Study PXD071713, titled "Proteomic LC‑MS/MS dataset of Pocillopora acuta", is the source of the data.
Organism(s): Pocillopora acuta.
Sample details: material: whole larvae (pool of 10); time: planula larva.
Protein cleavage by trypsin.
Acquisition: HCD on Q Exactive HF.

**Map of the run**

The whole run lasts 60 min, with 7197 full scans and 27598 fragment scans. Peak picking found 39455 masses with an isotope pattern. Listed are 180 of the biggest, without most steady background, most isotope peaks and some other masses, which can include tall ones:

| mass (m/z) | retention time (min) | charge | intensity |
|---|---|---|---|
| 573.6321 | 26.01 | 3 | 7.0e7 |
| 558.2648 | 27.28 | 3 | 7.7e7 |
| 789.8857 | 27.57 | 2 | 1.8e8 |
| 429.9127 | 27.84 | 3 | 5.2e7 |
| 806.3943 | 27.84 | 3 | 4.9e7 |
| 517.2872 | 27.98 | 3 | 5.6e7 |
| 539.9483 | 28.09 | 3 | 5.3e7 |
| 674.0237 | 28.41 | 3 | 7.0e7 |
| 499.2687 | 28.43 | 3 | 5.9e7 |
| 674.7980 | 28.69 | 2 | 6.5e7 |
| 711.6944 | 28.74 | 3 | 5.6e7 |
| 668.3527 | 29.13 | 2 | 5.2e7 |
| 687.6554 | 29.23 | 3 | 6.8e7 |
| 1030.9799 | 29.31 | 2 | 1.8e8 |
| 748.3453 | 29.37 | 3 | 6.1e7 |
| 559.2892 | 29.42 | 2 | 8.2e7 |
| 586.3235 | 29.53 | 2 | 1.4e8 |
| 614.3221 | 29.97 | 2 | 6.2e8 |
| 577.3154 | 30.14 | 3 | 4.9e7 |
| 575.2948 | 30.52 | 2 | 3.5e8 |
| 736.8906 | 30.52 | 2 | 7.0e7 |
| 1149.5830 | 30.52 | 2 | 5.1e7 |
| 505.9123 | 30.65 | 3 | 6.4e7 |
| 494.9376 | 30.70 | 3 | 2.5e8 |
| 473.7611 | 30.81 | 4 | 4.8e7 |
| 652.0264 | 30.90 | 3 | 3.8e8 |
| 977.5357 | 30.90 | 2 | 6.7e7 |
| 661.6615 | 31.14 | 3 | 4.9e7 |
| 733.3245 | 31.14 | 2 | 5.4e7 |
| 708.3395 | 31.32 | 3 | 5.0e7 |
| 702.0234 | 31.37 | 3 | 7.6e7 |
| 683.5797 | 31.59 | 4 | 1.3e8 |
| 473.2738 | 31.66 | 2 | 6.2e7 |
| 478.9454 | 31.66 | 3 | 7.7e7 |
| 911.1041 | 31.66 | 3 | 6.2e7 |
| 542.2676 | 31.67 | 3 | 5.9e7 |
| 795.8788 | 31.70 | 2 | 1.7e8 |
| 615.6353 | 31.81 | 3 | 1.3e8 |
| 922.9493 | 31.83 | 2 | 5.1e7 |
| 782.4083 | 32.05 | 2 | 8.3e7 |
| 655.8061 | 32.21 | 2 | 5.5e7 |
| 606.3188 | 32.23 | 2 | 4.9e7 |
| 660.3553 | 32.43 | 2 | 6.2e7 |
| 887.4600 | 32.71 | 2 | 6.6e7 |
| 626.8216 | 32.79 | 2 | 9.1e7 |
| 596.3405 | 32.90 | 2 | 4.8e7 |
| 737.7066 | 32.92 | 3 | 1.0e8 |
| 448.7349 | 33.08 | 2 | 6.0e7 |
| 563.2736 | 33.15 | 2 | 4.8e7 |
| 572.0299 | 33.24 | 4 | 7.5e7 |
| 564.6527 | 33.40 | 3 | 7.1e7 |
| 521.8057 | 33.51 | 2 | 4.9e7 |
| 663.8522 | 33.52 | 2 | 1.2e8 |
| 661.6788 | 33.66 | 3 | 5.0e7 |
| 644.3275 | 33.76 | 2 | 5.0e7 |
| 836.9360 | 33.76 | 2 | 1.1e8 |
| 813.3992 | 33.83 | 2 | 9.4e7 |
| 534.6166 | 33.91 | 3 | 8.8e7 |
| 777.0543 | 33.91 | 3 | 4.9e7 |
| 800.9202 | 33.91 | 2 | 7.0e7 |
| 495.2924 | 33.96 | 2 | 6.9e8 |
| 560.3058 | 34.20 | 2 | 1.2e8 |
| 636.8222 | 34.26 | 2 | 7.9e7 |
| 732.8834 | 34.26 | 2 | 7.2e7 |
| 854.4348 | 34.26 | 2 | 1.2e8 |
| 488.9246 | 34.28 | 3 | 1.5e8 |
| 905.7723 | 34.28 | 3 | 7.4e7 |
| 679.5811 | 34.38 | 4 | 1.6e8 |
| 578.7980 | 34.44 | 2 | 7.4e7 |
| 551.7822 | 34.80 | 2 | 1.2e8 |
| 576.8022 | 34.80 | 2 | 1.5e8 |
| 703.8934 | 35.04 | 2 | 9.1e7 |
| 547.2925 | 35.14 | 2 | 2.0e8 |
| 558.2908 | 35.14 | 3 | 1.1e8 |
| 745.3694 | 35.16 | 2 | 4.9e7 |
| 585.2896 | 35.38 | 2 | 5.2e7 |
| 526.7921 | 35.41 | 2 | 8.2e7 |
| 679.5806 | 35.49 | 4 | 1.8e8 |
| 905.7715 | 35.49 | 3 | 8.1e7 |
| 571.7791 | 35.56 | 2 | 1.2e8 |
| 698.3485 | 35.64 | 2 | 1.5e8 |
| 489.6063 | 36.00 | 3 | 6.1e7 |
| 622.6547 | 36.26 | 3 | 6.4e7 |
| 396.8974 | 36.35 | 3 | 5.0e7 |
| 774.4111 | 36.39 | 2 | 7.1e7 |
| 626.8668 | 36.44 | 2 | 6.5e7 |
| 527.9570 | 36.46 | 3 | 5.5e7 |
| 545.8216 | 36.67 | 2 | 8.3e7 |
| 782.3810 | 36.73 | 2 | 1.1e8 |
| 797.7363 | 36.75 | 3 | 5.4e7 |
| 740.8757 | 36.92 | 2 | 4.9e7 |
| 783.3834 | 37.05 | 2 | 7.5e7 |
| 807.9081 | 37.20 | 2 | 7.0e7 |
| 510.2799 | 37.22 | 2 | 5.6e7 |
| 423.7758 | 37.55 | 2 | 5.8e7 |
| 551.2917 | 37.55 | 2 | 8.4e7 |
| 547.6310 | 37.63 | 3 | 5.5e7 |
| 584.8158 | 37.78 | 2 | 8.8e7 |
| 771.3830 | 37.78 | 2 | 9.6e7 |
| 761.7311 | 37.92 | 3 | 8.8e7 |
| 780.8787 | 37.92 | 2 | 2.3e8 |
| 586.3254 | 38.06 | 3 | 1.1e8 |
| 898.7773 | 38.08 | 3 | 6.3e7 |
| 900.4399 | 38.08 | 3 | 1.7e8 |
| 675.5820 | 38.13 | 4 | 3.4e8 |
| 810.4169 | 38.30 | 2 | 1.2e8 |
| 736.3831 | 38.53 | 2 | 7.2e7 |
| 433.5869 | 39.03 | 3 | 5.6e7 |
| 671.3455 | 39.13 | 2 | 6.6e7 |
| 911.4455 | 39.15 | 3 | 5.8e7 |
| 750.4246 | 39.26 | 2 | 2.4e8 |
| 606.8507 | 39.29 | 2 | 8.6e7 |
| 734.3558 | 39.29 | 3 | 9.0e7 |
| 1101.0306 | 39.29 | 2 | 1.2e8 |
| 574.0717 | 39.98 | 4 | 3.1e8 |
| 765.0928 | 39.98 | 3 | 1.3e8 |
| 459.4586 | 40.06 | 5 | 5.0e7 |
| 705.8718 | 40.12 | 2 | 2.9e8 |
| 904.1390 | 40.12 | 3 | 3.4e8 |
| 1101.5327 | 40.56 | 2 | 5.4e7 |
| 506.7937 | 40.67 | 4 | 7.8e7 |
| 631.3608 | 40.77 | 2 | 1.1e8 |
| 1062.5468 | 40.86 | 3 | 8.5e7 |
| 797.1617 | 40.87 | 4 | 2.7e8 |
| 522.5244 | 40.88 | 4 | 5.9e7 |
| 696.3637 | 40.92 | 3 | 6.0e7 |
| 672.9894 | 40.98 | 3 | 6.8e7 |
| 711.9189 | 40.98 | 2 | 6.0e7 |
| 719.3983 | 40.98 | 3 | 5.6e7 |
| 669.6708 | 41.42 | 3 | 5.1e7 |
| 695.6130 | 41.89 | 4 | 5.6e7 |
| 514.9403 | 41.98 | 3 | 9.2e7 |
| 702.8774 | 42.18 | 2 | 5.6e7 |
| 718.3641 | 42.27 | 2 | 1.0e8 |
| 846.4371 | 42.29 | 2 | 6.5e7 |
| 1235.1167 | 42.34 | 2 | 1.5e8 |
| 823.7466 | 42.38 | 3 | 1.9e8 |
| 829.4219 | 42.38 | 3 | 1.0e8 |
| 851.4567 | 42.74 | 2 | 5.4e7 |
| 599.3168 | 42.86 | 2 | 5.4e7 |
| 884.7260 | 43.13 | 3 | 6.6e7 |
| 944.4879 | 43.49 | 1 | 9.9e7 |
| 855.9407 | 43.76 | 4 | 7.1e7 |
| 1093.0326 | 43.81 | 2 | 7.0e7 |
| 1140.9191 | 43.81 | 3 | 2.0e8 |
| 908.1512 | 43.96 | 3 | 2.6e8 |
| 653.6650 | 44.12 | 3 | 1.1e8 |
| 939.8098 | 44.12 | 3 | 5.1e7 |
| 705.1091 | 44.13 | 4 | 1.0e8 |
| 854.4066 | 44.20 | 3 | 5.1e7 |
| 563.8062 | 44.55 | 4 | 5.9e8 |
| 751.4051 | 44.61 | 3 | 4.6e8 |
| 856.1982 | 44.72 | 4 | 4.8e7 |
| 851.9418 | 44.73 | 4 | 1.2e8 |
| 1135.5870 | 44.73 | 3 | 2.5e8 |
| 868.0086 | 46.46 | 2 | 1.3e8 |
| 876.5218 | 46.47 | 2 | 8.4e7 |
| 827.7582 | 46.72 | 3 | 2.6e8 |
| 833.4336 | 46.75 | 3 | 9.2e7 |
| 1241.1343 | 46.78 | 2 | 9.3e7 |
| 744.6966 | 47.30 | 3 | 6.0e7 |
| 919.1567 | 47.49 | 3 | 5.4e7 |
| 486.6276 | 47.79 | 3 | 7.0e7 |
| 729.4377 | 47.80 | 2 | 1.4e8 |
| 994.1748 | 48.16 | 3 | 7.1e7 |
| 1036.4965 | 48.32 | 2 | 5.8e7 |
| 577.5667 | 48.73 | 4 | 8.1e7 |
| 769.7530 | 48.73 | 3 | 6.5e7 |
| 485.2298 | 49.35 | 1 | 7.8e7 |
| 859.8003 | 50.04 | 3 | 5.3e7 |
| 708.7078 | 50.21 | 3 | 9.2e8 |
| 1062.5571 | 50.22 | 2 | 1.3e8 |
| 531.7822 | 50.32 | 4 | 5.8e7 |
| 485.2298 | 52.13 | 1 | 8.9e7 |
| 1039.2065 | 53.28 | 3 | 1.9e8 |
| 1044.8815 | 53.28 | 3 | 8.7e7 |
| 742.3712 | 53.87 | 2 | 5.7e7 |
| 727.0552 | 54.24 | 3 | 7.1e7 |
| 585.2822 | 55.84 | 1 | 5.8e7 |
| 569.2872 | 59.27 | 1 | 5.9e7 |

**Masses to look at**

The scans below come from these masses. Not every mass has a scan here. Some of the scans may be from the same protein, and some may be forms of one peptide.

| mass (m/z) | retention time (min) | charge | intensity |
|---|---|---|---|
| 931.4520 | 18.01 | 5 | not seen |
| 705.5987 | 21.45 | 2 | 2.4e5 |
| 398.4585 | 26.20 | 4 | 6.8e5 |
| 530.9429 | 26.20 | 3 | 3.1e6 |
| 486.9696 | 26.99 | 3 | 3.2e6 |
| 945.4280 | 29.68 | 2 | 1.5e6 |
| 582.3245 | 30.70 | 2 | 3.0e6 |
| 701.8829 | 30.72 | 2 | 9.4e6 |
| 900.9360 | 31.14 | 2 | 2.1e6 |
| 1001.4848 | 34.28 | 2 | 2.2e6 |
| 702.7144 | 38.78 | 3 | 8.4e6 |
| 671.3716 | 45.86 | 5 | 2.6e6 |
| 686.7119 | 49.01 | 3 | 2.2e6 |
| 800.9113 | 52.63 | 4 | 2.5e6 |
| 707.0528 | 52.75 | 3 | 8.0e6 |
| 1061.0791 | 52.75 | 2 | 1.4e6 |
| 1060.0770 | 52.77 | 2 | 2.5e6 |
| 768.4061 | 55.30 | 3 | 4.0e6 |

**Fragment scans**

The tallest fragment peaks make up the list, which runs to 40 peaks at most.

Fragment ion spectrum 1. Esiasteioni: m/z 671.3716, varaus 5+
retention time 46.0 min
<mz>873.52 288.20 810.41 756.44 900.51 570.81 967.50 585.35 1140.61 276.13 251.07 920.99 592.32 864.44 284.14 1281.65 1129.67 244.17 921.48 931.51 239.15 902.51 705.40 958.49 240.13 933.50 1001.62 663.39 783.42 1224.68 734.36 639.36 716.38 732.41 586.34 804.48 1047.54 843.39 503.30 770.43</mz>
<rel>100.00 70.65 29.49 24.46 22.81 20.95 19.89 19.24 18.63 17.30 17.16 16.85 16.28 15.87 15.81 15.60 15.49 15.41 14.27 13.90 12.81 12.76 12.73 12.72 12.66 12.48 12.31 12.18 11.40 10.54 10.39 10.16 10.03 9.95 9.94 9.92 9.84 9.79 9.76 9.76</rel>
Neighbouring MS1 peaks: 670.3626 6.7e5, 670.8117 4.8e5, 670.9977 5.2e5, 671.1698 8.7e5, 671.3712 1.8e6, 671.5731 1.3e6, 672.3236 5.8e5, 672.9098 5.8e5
Plausible peptides:
- FQGVKPEVTGEGTHFLIPWVQKPIIFDIR at M+1 (fairly confident, 90%)
Protein: Prohibitin (pdam_00011584, A0A3M6THV7, Pocillopora damicornis)
Explained peaks:
y2	288.20
y5	663.39
y7	873.52
y8	1001.62
y9	1129.67
y12^2+	756.44
y19^3+	770.43
y24^3+	931.51
b2	276.13
b14^2+	734.36
b16^2+	864.44
b17^2+	920.99
y13-NH3^2+	804.48
b6-H2O	639.36
int(PW)	284.14

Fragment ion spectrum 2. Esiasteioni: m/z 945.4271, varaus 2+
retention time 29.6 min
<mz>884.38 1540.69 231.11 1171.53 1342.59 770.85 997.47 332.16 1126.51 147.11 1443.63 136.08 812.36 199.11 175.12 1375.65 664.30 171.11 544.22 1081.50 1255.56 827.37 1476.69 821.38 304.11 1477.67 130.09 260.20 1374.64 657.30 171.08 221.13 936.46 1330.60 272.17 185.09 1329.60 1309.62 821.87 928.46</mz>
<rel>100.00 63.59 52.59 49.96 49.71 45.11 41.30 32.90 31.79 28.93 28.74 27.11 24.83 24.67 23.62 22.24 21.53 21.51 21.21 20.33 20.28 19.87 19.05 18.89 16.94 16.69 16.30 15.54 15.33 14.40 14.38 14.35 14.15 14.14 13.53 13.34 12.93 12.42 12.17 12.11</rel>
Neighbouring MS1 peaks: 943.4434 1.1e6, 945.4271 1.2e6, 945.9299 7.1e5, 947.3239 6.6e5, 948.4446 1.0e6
Plausible peptides:
- FTTPTSEEIGYC(+57.02)DEIK (confident, 99%)
Protein: T-complex protein 1 subunit theta (pdam_00003977, A0A3M6TE72, Pocillopora damicornis)
Explained peaks:
y1	147.11
y2	260.20
y5	664.30
y6	827.37
y7	884.38
y8	997.47
y9	1126.51
y10	1255.56
y11	1342.59
y12	1443.63
y13	1540.69
y13^2+	770.85
y14^2+	821.38
y1-NH3	130.09
y14-H2O^2+	812.36
b2-H2O	231.11
b3-H2O	332.16
a2	221.13
int(IG)	171.11
int(TP)	199.11
int(PTSEE)	544.22
imm(Y)	136.08

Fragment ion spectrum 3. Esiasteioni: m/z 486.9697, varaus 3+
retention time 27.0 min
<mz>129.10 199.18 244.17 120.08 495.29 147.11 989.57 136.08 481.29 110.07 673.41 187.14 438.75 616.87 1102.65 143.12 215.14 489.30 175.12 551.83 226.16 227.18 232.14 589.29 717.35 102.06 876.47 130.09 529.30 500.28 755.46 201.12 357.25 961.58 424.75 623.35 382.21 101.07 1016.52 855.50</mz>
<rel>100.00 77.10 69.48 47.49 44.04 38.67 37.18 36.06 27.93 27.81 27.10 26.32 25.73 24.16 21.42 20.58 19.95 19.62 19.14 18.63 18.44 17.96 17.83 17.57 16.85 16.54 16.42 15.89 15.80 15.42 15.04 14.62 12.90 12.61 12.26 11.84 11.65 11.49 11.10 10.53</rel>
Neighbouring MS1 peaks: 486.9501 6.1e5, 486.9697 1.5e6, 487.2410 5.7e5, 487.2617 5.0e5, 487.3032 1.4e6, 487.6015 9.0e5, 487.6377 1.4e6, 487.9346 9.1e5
Plausible peptides:
- ILFRPQPHILPK (confident, 99%)
Protein: Prohibitin (pdam_00011584, A0A3M6THV7, Pocillopora damicornis)
Explained peaks:
y1	147.11
y2	244.17
y3	357.25
y10^2+	616.87
y11^2+	673.41
b2	227.18
b6	755.46
b8	989.57
b8^2+	495.29
b9	1102.65
b9^2+	551.83
y1-H2O	129.10
y1-NH3	130.09
y2-H2O	226.16
a2	199.18
a8	961.58
p-NH3^3+	481.29
imm(Q)	101.07
imm(H)	110.07
imm(F)	120.08

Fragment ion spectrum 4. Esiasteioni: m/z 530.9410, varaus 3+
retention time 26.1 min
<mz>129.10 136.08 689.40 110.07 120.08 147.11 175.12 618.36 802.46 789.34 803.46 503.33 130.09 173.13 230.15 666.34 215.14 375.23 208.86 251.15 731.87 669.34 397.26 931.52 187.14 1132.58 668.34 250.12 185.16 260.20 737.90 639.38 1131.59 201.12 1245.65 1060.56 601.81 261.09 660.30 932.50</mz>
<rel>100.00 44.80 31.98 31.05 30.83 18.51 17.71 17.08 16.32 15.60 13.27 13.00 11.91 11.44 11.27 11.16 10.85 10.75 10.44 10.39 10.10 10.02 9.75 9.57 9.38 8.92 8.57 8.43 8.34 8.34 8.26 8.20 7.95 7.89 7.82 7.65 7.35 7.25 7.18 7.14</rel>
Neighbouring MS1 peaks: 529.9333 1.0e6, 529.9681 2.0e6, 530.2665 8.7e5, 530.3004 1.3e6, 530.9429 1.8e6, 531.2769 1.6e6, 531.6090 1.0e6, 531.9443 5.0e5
Plausible peptides:
- KMEAAEEIADKLSR (confident, 99%)
Protein: Prohibitin (pdam_00011584, A0A3M6THV7, Pocillopora damicornis)
Explained peaks:
y1	175.12
y3	375.23
y4	503.33
y5	618.36
y6	689.40
y7	802.46
y8	931.52
y9	1060.56
y10	1131.59
y11^2+	601.81
y12^2+	666.34
y13^2+	731.87
b6	660.30
b7	789.34

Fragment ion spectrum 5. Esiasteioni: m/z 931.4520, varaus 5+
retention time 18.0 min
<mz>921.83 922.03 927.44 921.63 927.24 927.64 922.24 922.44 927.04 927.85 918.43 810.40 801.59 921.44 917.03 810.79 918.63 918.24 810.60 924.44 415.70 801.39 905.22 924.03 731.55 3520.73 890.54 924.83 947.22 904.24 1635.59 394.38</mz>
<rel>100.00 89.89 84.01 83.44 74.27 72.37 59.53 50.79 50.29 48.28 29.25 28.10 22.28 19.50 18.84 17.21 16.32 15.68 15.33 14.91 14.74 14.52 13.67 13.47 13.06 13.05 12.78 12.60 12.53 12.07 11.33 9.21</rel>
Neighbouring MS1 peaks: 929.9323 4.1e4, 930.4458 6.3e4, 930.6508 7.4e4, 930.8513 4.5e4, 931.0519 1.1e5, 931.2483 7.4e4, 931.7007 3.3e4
Plausible peptides: no confident match

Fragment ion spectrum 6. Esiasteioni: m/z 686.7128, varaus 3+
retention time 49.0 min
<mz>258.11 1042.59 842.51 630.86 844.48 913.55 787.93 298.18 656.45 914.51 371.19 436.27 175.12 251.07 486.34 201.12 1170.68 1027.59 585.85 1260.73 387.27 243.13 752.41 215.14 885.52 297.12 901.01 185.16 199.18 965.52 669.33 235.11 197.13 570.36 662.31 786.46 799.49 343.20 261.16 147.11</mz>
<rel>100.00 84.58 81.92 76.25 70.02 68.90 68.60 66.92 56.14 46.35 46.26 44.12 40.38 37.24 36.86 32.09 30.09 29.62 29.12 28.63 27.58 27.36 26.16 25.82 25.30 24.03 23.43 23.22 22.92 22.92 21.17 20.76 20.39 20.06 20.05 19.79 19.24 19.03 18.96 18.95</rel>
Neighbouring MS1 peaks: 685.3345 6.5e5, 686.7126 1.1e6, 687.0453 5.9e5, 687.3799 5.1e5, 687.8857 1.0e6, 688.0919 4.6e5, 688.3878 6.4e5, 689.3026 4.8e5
Plausible peptides:
- GAELLADAFKEAGEGLVVLR (confident, 99%)
Protein: Prohibitin (pdam_00011584, A0A3M6THV7, Pocillopora damicornis)
Explained peaks:
y1	175.12
y3	387.27
y4	486.34
y6	656.45
y8	842.51
y9	913.55
y10	1042.59
y11	1170.68
y11^2+	585.85
y14^2+	752.41
y15^2+	787.93
y16^2+	844.48
y17^2+	901.01
b3	258.11
b4	371.19
a4	343.20
int(EL-CO)	215.14
int(EL)	243.13

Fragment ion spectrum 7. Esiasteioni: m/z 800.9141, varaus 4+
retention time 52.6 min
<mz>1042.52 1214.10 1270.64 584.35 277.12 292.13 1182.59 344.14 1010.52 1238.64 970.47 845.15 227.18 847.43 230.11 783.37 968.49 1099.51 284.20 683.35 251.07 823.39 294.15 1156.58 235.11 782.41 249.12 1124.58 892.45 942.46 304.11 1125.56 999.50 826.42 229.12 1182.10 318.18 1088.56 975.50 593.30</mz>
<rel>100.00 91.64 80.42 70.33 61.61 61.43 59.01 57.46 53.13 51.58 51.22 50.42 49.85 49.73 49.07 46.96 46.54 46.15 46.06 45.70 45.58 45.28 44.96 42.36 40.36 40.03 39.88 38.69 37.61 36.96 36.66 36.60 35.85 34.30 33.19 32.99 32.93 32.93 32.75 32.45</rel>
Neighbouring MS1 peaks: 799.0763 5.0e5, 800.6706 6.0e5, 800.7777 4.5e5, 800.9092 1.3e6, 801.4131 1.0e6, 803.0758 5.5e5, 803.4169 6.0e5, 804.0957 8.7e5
Plausible peptides:
- AASFGLILDDISLTHLTFGKEFTEAVEM(+15.99)K at M+1 (fairly confident, 90%)
Protein: Prohibitin (pdam_00011584, A0A3M6THV7, Pocillopora damicornis)
Explained peaks:
y2	294.15
y5	593.30
y7	823.39
y8	970.47
y9	1099.51
y16^2+	942.46
y18^2+	1042.52
y20^2+	1156.58
y21^2+	1214.10
y22^2+	1270.64
y22^3+	847.43
b3	230.11
y2-NH3	277.12
y20-CH4SO^2+	1124.58
y21-CH4SO^2+	1182.10
y22-CH4SO^2+	1238.64
int(GLI)	284.20
int(SFG)	292.13
int(FGL)	318.18
int(LDD)	344.14

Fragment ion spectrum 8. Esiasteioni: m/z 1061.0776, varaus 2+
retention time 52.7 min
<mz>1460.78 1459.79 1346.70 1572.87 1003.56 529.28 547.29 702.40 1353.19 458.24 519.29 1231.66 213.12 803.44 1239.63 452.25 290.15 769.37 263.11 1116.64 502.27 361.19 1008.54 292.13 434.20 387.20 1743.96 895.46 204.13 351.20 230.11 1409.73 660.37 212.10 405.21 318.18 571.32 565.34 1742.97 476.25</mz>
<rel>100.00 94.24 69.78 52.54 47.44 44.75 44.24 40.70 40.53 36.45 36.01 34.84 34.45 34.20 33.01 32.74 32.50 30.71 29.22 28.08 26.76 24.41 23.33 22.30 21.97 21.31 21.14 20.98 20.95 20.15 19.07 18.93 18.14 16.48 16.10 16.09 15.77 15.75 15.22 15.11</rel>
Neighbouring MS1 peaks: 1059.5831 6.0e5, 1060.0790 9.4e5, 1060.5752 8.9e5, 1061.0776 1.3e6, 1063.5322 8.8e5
Plausible peptides:
- AASFGLILDDISLTHLTFGK at M+2 (confident, 99%)
Protein: Prohibitin (pdam_00011584, A0A3M6THV7, Pocillopora damicornis)
Explained peaks:
y2	204.13
y3	351.20
y4	452.25
y5	565.34
y6	702.40
y7	803.44
y9	1003.56
y10	1116.64
y11	1231.66
y12	1346.70
y13	1459.79
y14	1572.87
y16	1742.97
b3	230.11
b5	434.20
b6	547.29
b7	660.37
b3-H2O	212.10
b6-H2O	529.28
a6	519.29
int(SFG)	292.13
int(FGL)	318.18
int(SFGL)	405.21
y13 iso1	1460.78
y16 iso1	1743.96

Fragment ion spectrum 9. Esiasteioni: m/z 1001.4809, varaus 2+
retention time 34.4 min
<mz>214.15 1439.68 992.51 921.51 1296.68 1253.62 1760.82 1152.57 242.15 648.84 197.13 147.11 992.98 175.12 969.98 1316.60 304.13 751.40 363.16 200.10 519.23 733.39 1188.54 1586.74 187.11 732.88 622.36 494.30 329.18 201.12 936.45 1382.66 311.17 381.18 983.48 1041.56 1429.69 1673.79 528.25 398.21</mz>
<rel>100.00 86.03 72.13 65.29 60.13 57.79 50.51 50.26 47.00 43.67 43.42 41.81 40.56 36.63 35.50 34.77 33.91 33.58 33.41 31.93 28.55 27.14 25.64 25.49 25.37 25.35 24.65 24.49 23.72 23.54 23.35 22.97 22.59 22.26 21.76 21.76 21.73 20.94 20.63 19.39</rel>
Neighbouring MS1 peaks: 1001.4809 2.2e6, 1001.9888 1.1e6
Plausible peptides:
- QISSFGETC(+57.02)AGLEQYAIK (confident, 98%)
Protein: T-complex protein 1 subunit theta (pdam_00003977, A0A3M6TE72, Pocillopora damicornis)
Explained peaks:
y1	147.11
y4	494.30
y5	622.36
y6	751.40
y8	921.51
y10	1152.57
y11	1253.62
y12	1382.66
y13	1439.68
y14	1586.74
y15	1673.79
y16	1760.82
b2	242.15
b3	329.18
y6-H2O	733.39
b3-H2O	311.17
a2	214.15
p-NH3^2+	992.98
int(IS)	201.12
int(QYA)	363.16

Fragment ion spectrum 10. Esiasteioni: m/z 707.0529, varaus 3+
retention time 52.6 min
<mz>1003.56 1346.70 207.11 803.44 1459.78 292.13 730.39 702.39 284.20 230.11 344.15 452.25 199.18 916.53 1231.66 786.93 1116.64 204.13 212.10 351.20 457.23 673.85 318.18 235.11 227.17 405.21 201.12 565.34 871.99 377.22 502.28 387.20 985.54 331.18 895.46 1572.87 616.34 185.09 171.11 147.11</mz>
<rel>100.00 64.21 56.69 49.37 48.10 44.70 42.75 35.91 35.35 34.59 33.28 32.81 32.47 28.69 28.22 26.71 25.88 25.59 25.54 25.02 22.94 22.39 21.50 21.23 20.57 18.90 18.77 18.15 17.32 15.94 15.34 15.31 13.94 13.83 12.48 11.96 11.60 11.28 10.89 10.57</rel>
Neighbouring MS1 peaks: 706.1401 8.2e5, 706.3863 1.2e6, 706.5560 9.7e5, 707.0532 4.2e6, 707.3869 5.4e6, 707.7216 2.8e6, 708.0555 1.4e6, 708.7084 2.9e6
Plausible peptides:
- AASFGLILDDISLTHLTFGK (confident, 99%)
Protein: Prohibitin (pdam_00011584, A0A3M6THV7, Pocillopora damicornis)
Explained peaks:
y1	147.11
y2	204.13
y3	351.20
y4	452.25
y5	565.34
y6	702.39
y7	803.44
y8	916.53
y9	1003.56
y9^2+	502.28
y10	1116.64
y11	1231.66
y11^2+	616.34
y12	1346.70
y12^2+	673.85
y13	1459.78
y13^2+	730.39
y14	1572.87
y14^2+	786.93
y16^2+	871.99
b3	230.11
y9-H2O	985.54
b3-H2O	212.10
int(GL)	171.11
int(LI-CO)	199.18
int(IS)	201.12
int(SF-CO)	207.11
int(LI)	227.17
int(SF)	235.11
int(GLI)	284.20
int(SFG)	292.13
int(FGL)	318.18
int(LDD)	344.15
int(SFGL)	405.21
int(ILDD)	457.23

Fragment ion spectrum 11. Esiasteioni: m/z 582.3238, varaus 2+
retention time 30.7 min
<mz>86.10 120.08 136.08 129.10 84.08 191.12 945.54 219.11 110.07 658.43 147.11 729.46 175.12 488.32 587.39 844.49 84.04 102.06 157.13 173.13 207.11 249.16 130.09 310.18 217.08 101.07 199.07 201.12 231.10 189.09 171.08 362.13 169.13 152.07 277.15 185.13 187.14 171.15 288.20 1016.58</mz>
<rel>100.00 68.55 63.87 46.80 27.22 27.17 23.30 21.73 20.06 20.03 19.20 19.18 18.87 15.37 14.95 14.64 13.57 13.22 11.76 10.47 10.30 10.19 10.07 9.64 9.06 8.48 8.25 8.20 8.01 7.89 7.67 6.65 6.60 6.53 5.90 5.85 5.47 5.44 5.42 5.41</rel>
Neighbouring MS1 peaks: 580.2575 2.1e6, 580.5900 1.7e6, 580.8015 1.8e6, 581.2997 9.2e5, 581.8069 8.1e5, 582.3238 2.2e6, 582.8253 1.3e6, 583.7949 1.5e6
Plausible peptides:
- FATDAAVTVLR (confident, 99%)
Protein: T-complex protein 1 subunit theta (pdam_00003977, A0A3M6TE72, Pocillopora damicornis)
Explained peaks:
y1	175.12
y2	288.20
y4	488.32
y5	587.39
y6	658.43
y7	729.46
y8	844.49
y9	945.54
y10	1016.58
b2	219.11
a2	191.12
int(VT-CO)	173.13
int(TD-CO)	189.09
int(TD-H2O)	199.07
int(VT)	201.12
int(TD)	217.08
imm(L/I)	86.10
imm(F)	120.08

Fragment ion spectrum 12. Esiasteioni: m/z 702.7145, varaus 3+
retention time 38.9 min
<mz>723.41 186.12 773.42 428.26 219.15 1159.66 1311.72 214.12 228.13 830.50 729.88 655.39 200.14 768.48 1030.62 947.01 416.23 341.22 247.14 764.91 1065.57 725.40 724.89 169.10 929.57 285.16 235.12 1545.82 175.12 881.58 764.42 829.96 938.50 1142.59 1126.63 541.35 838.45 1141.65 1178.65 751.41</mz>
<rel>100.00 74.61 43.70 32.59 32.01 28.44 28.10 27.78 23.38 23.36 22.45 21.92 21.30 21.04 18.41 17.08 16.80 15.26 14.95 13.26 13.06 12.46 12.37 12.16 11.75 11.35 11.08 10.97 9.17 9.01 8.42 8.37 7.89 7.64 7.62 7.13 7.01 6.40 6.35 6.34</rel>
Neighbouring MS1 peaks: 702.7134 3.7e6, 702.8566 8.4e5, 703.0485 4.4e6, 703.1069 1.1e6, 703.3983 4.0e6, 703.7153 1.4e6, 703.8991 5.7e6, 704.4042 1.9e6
Plausible peptides:
- NVAYLPHGQNMLLNLPVGR (confident, 99%)
Protein: Prohibitin (pdam_00011584, A0A3M6THV7, Pocillopora damicornis)
Explained peaks:
y1	175.12
y4	428.26
y5	541.35
y6	655.39
y7	768.48
y10	1126.63
y12	1311.72
y13^2+	724.89
y14	1545.82
y14^2+	773.42
y15^2+	829.96
y17^2+	947.01
b2	214.12
b3	285.16
y14-NH3^2+	764.91
y17-NH3^2+	938.50
a2	186.12
int(LN-CO)	200.14
int(LN)	228.13
int(LLN)	341.22
y13^2+ iso1	725.40
Probable second peptide in the scan: FVETVELQISLK/2 at m/z 703.40, with b2 247.14, y7 830.50, y8 929.57, y9 1030.62, y10 1159.66

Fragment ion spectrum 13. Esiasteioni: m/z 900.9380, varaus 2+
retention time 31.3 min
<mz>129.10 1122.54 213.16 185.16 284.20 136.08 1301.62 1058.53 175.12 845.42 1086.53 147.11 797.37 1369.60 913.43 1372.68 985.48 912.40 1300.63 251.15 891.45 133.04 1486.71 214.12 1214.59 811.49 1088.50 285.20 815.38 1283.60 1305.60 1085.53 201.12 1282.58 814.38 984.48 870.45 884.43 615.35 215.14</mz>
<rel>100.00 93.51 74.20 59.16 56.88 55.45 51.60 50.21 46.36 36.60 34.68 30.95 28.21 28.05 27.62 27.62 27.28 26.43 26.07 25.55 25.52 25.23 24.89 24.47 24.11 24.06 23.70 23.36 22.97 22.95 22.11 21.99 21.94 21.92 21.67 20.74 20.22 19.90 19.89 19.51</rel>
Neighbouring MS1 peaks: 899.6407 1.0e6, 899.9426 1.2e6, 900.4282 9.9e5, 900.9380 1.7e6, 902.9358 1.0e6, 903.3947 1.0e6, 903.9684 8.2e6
Plausible peptides:
- IVAFSC(+57.02)PLDAM(+15.99)TTETK at M+1 (confident, 99%)
Protein: T-complex protein 1 subunit theta (pdam_00003977, A0A3M6TE72, Pocillopora damicornis)
Explained peaks:
y1	147.11
y7	797.37
y8	912.40
y10	1122.54
y11	1282.58
y12	1369.60
b2	213.16
b3	284.20
y1-H2O	129.10
y10-CH4SO	1058.53
y12-CH4SO	1305.60
b8-H2O	870.45
b9-H2O	985.48
a2	185.16
imm(C(cam))	133.04

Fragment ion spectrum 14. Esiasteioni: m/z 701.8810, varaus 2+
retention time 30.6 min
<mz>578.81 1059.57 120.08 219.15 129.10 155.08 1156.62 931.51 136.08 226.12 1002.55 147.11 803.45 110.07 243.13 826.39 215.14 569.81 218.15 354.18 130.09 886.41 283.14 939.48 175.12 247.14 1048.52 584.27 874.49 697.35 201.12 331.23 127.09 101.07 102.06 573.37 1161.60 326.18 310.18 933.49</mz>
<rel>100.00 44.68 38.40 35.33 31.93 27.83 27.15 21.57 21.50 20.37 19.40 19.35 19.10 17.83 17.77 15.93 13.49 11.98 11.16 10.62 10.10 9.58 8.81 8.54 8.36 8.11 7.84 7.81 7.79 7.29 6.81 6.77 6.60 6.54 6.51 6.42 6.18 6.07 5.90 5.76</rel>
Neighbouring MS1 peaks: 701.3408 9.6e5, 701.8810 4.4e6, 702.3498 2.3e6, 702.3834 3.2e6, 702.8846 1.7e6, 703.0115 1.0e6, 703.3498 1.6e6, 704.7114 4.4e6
Plausible peptides:
- FVPGAGATEIELAK (confident, 99%)
Protein: T-complex protein 1 subunit theta (pdam_00003977, A0A3M6TE72, Pocillopora damicornis)
Explained peaks:
y1	147.11
y2	218.15
y3	331.23
y5	573.37
y7	803.45
y8	874.49
y9	931.51
y10	1002.55
y11	1059.57
y12	1156.62
y12^2+	578.81
b2	247.14
y1-H2O	129.10
y1-NH3	130.09
y2-NH3	201.12
y12-H2O^2+	569.81
a2	219.15
int(PG-CO)	127.09
int(PG)	155.08
int(EI-CO)	215.14
int(PGA)	226.12
int(EI)	243.13
int(PGAG)	283.14
int(PGAGA)	354.18
imm(E)	102.06
imm(F)	120.08

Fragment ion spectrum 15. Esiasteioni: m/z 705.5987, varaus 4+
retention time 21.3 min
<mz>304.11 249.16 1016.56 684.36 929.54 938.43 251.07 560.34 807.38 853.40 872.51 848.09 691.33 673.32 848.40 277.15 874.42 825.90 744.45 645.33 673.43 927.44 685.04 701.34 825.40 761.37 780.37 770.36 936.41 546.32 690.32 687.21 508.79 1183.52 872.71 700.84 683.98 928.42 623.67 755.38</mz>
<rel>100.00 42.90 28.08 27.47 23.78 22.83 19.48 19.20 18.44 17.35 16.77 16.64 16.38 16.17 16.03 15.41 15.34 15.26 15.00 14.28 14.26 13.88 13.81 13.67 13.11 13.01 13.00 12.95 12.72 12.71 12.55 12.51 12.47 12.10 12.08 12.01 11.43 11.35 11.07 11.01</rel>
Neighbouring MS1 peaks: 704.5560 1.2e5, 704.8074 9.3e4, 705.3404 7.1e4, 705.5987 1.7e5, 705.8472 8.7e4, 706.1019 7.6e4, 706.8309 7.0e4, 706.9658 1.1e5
Plausible peptides:
- LYAAHQAGDKNAGFDNESGGAAIKDAVK at M+1 (leaning, 75%)
- LYAAHQAGDKNAGFDN(+0.98)ESGGAAIKDAVK (doubtful, 15%)
Either deamidation, or the instrument picked a heavier isotope.
Protein: T-complex protein 1 subunit theta (pdam_00003977, A0A3M6TE72, Pocillopora damicornis)
Explained peaks for the leading candidate:
y5	560.34
y6	673.43
y7	744.45
y9	872.51
y10	929.54
y11	1016.56
y11^2+	508.79
y15^2+	761.37
y17^2+	825.40
y26^3+	848.09
b2	277.15
b6	684.36
b7	755.38
b9	927.44
b15^2+	780.37
b18-H2O^2+	936.41
a2	249.16
p-H2O^4+	700.84
y17^2+ iso1	825.90

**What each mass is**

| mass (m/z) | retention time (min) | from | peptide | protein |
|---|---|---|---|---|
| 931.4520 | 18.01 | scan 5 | unassigned | - |
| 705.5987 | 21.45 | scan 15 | LYAAHQAGDKNAGFDNESGGAAIKDAVK at M+1 (uncertain) | T-complex protein 1 subunit theta (A0A3M6TE72) |
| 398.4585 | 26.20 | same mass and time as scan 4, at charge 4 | KMEAAEEIADKLSR | Prohibitin (A0A3M6THV7) |
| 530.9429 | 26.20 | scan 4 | KMEAAEEIADKLSR | Prohibitin (A0A3M6THV7) |
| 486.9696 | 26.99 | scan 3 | ILFRPQPHILPK | Prohibitin (A0A3M6THV7) |
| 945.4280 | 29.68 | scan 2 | FTTPTSEEIGYC(+57.02)DEIK | T-complex protein 1 subunit theta (A0A3M6TE72) |
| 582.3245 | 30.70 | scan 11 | FATDAAVTVLR | T-complex protein 1 subunit theta (A0A3M6TE72) |
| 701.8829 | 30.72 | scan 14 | FVPGAGATEIELAK | T-complex protein 1 subunit theta (A0A3M6TE72) |
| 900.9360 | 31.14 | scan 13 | IVAFSC(+57.02)PLDAM(+15.99)TTETK at M+1 | T-complex protein 1 subunit theta (A0A3M6TE72) |
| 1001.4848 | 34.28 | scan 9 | QISSFGETC(+57.02)AGLEQYAIK | T-complex protein 1 subunit theta (A0A3M6TE72) |
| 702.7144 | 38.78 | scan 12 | NVAYLPHGQNMLLNLPVGR | Prohibitin (A0A3M6THV7) |
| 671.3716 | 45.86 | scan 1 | FQGVKPEVTGEGTHFLIPWVQKPIIFDIR at M+1 | Prohibitin (A0A3M6THV7) |
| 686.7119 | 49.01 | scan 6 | GAELLADAFKEAGEGLVVLR | Prohibitin (A0A3M6THV7) |
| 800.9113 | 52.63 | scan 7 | AASFGLILDDISLTHLTFGKEFTEAVEM(+15.99)K at M+1 | Prohibitin (A0A3M6THV7) |
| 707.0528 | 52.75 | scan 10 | AASFGLILDDISLTHLTFGK | Prohibitin (A0A3M6THV7) |
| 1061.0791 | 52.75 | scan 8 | AASFGLILDDISLTHLTFGK at M+2 | Prohibitin (A0A3M6THV7) |
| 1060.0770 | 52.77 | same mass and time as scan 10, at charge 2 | AASFGLILDDISLTHLTFGK | Prohibitin (A0A3M6THV7) |
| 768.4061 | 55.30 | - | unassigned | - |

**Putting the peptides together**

- Scans 1, 3, 4, 6, 7, 8, 10 and 12: 7 peptides of Prohibitin (pdam_00011584, A0A3M6THV7, Pocillopora damicornis). These scans cover residues 42-70, 94-105, 158-186, 220-253 and 256-274 of its 275 residues.
- Scans 2, 9, 11, 13, 14 and 15: 6 peptides of T-complex protein 1 subunit theta (pdam_00003977, A0A3M6TE72, Pocillopora damicornis). These scans cover residues 238-253, 335-350, 407-438, 466-493 and 509-519 of its 543 residues.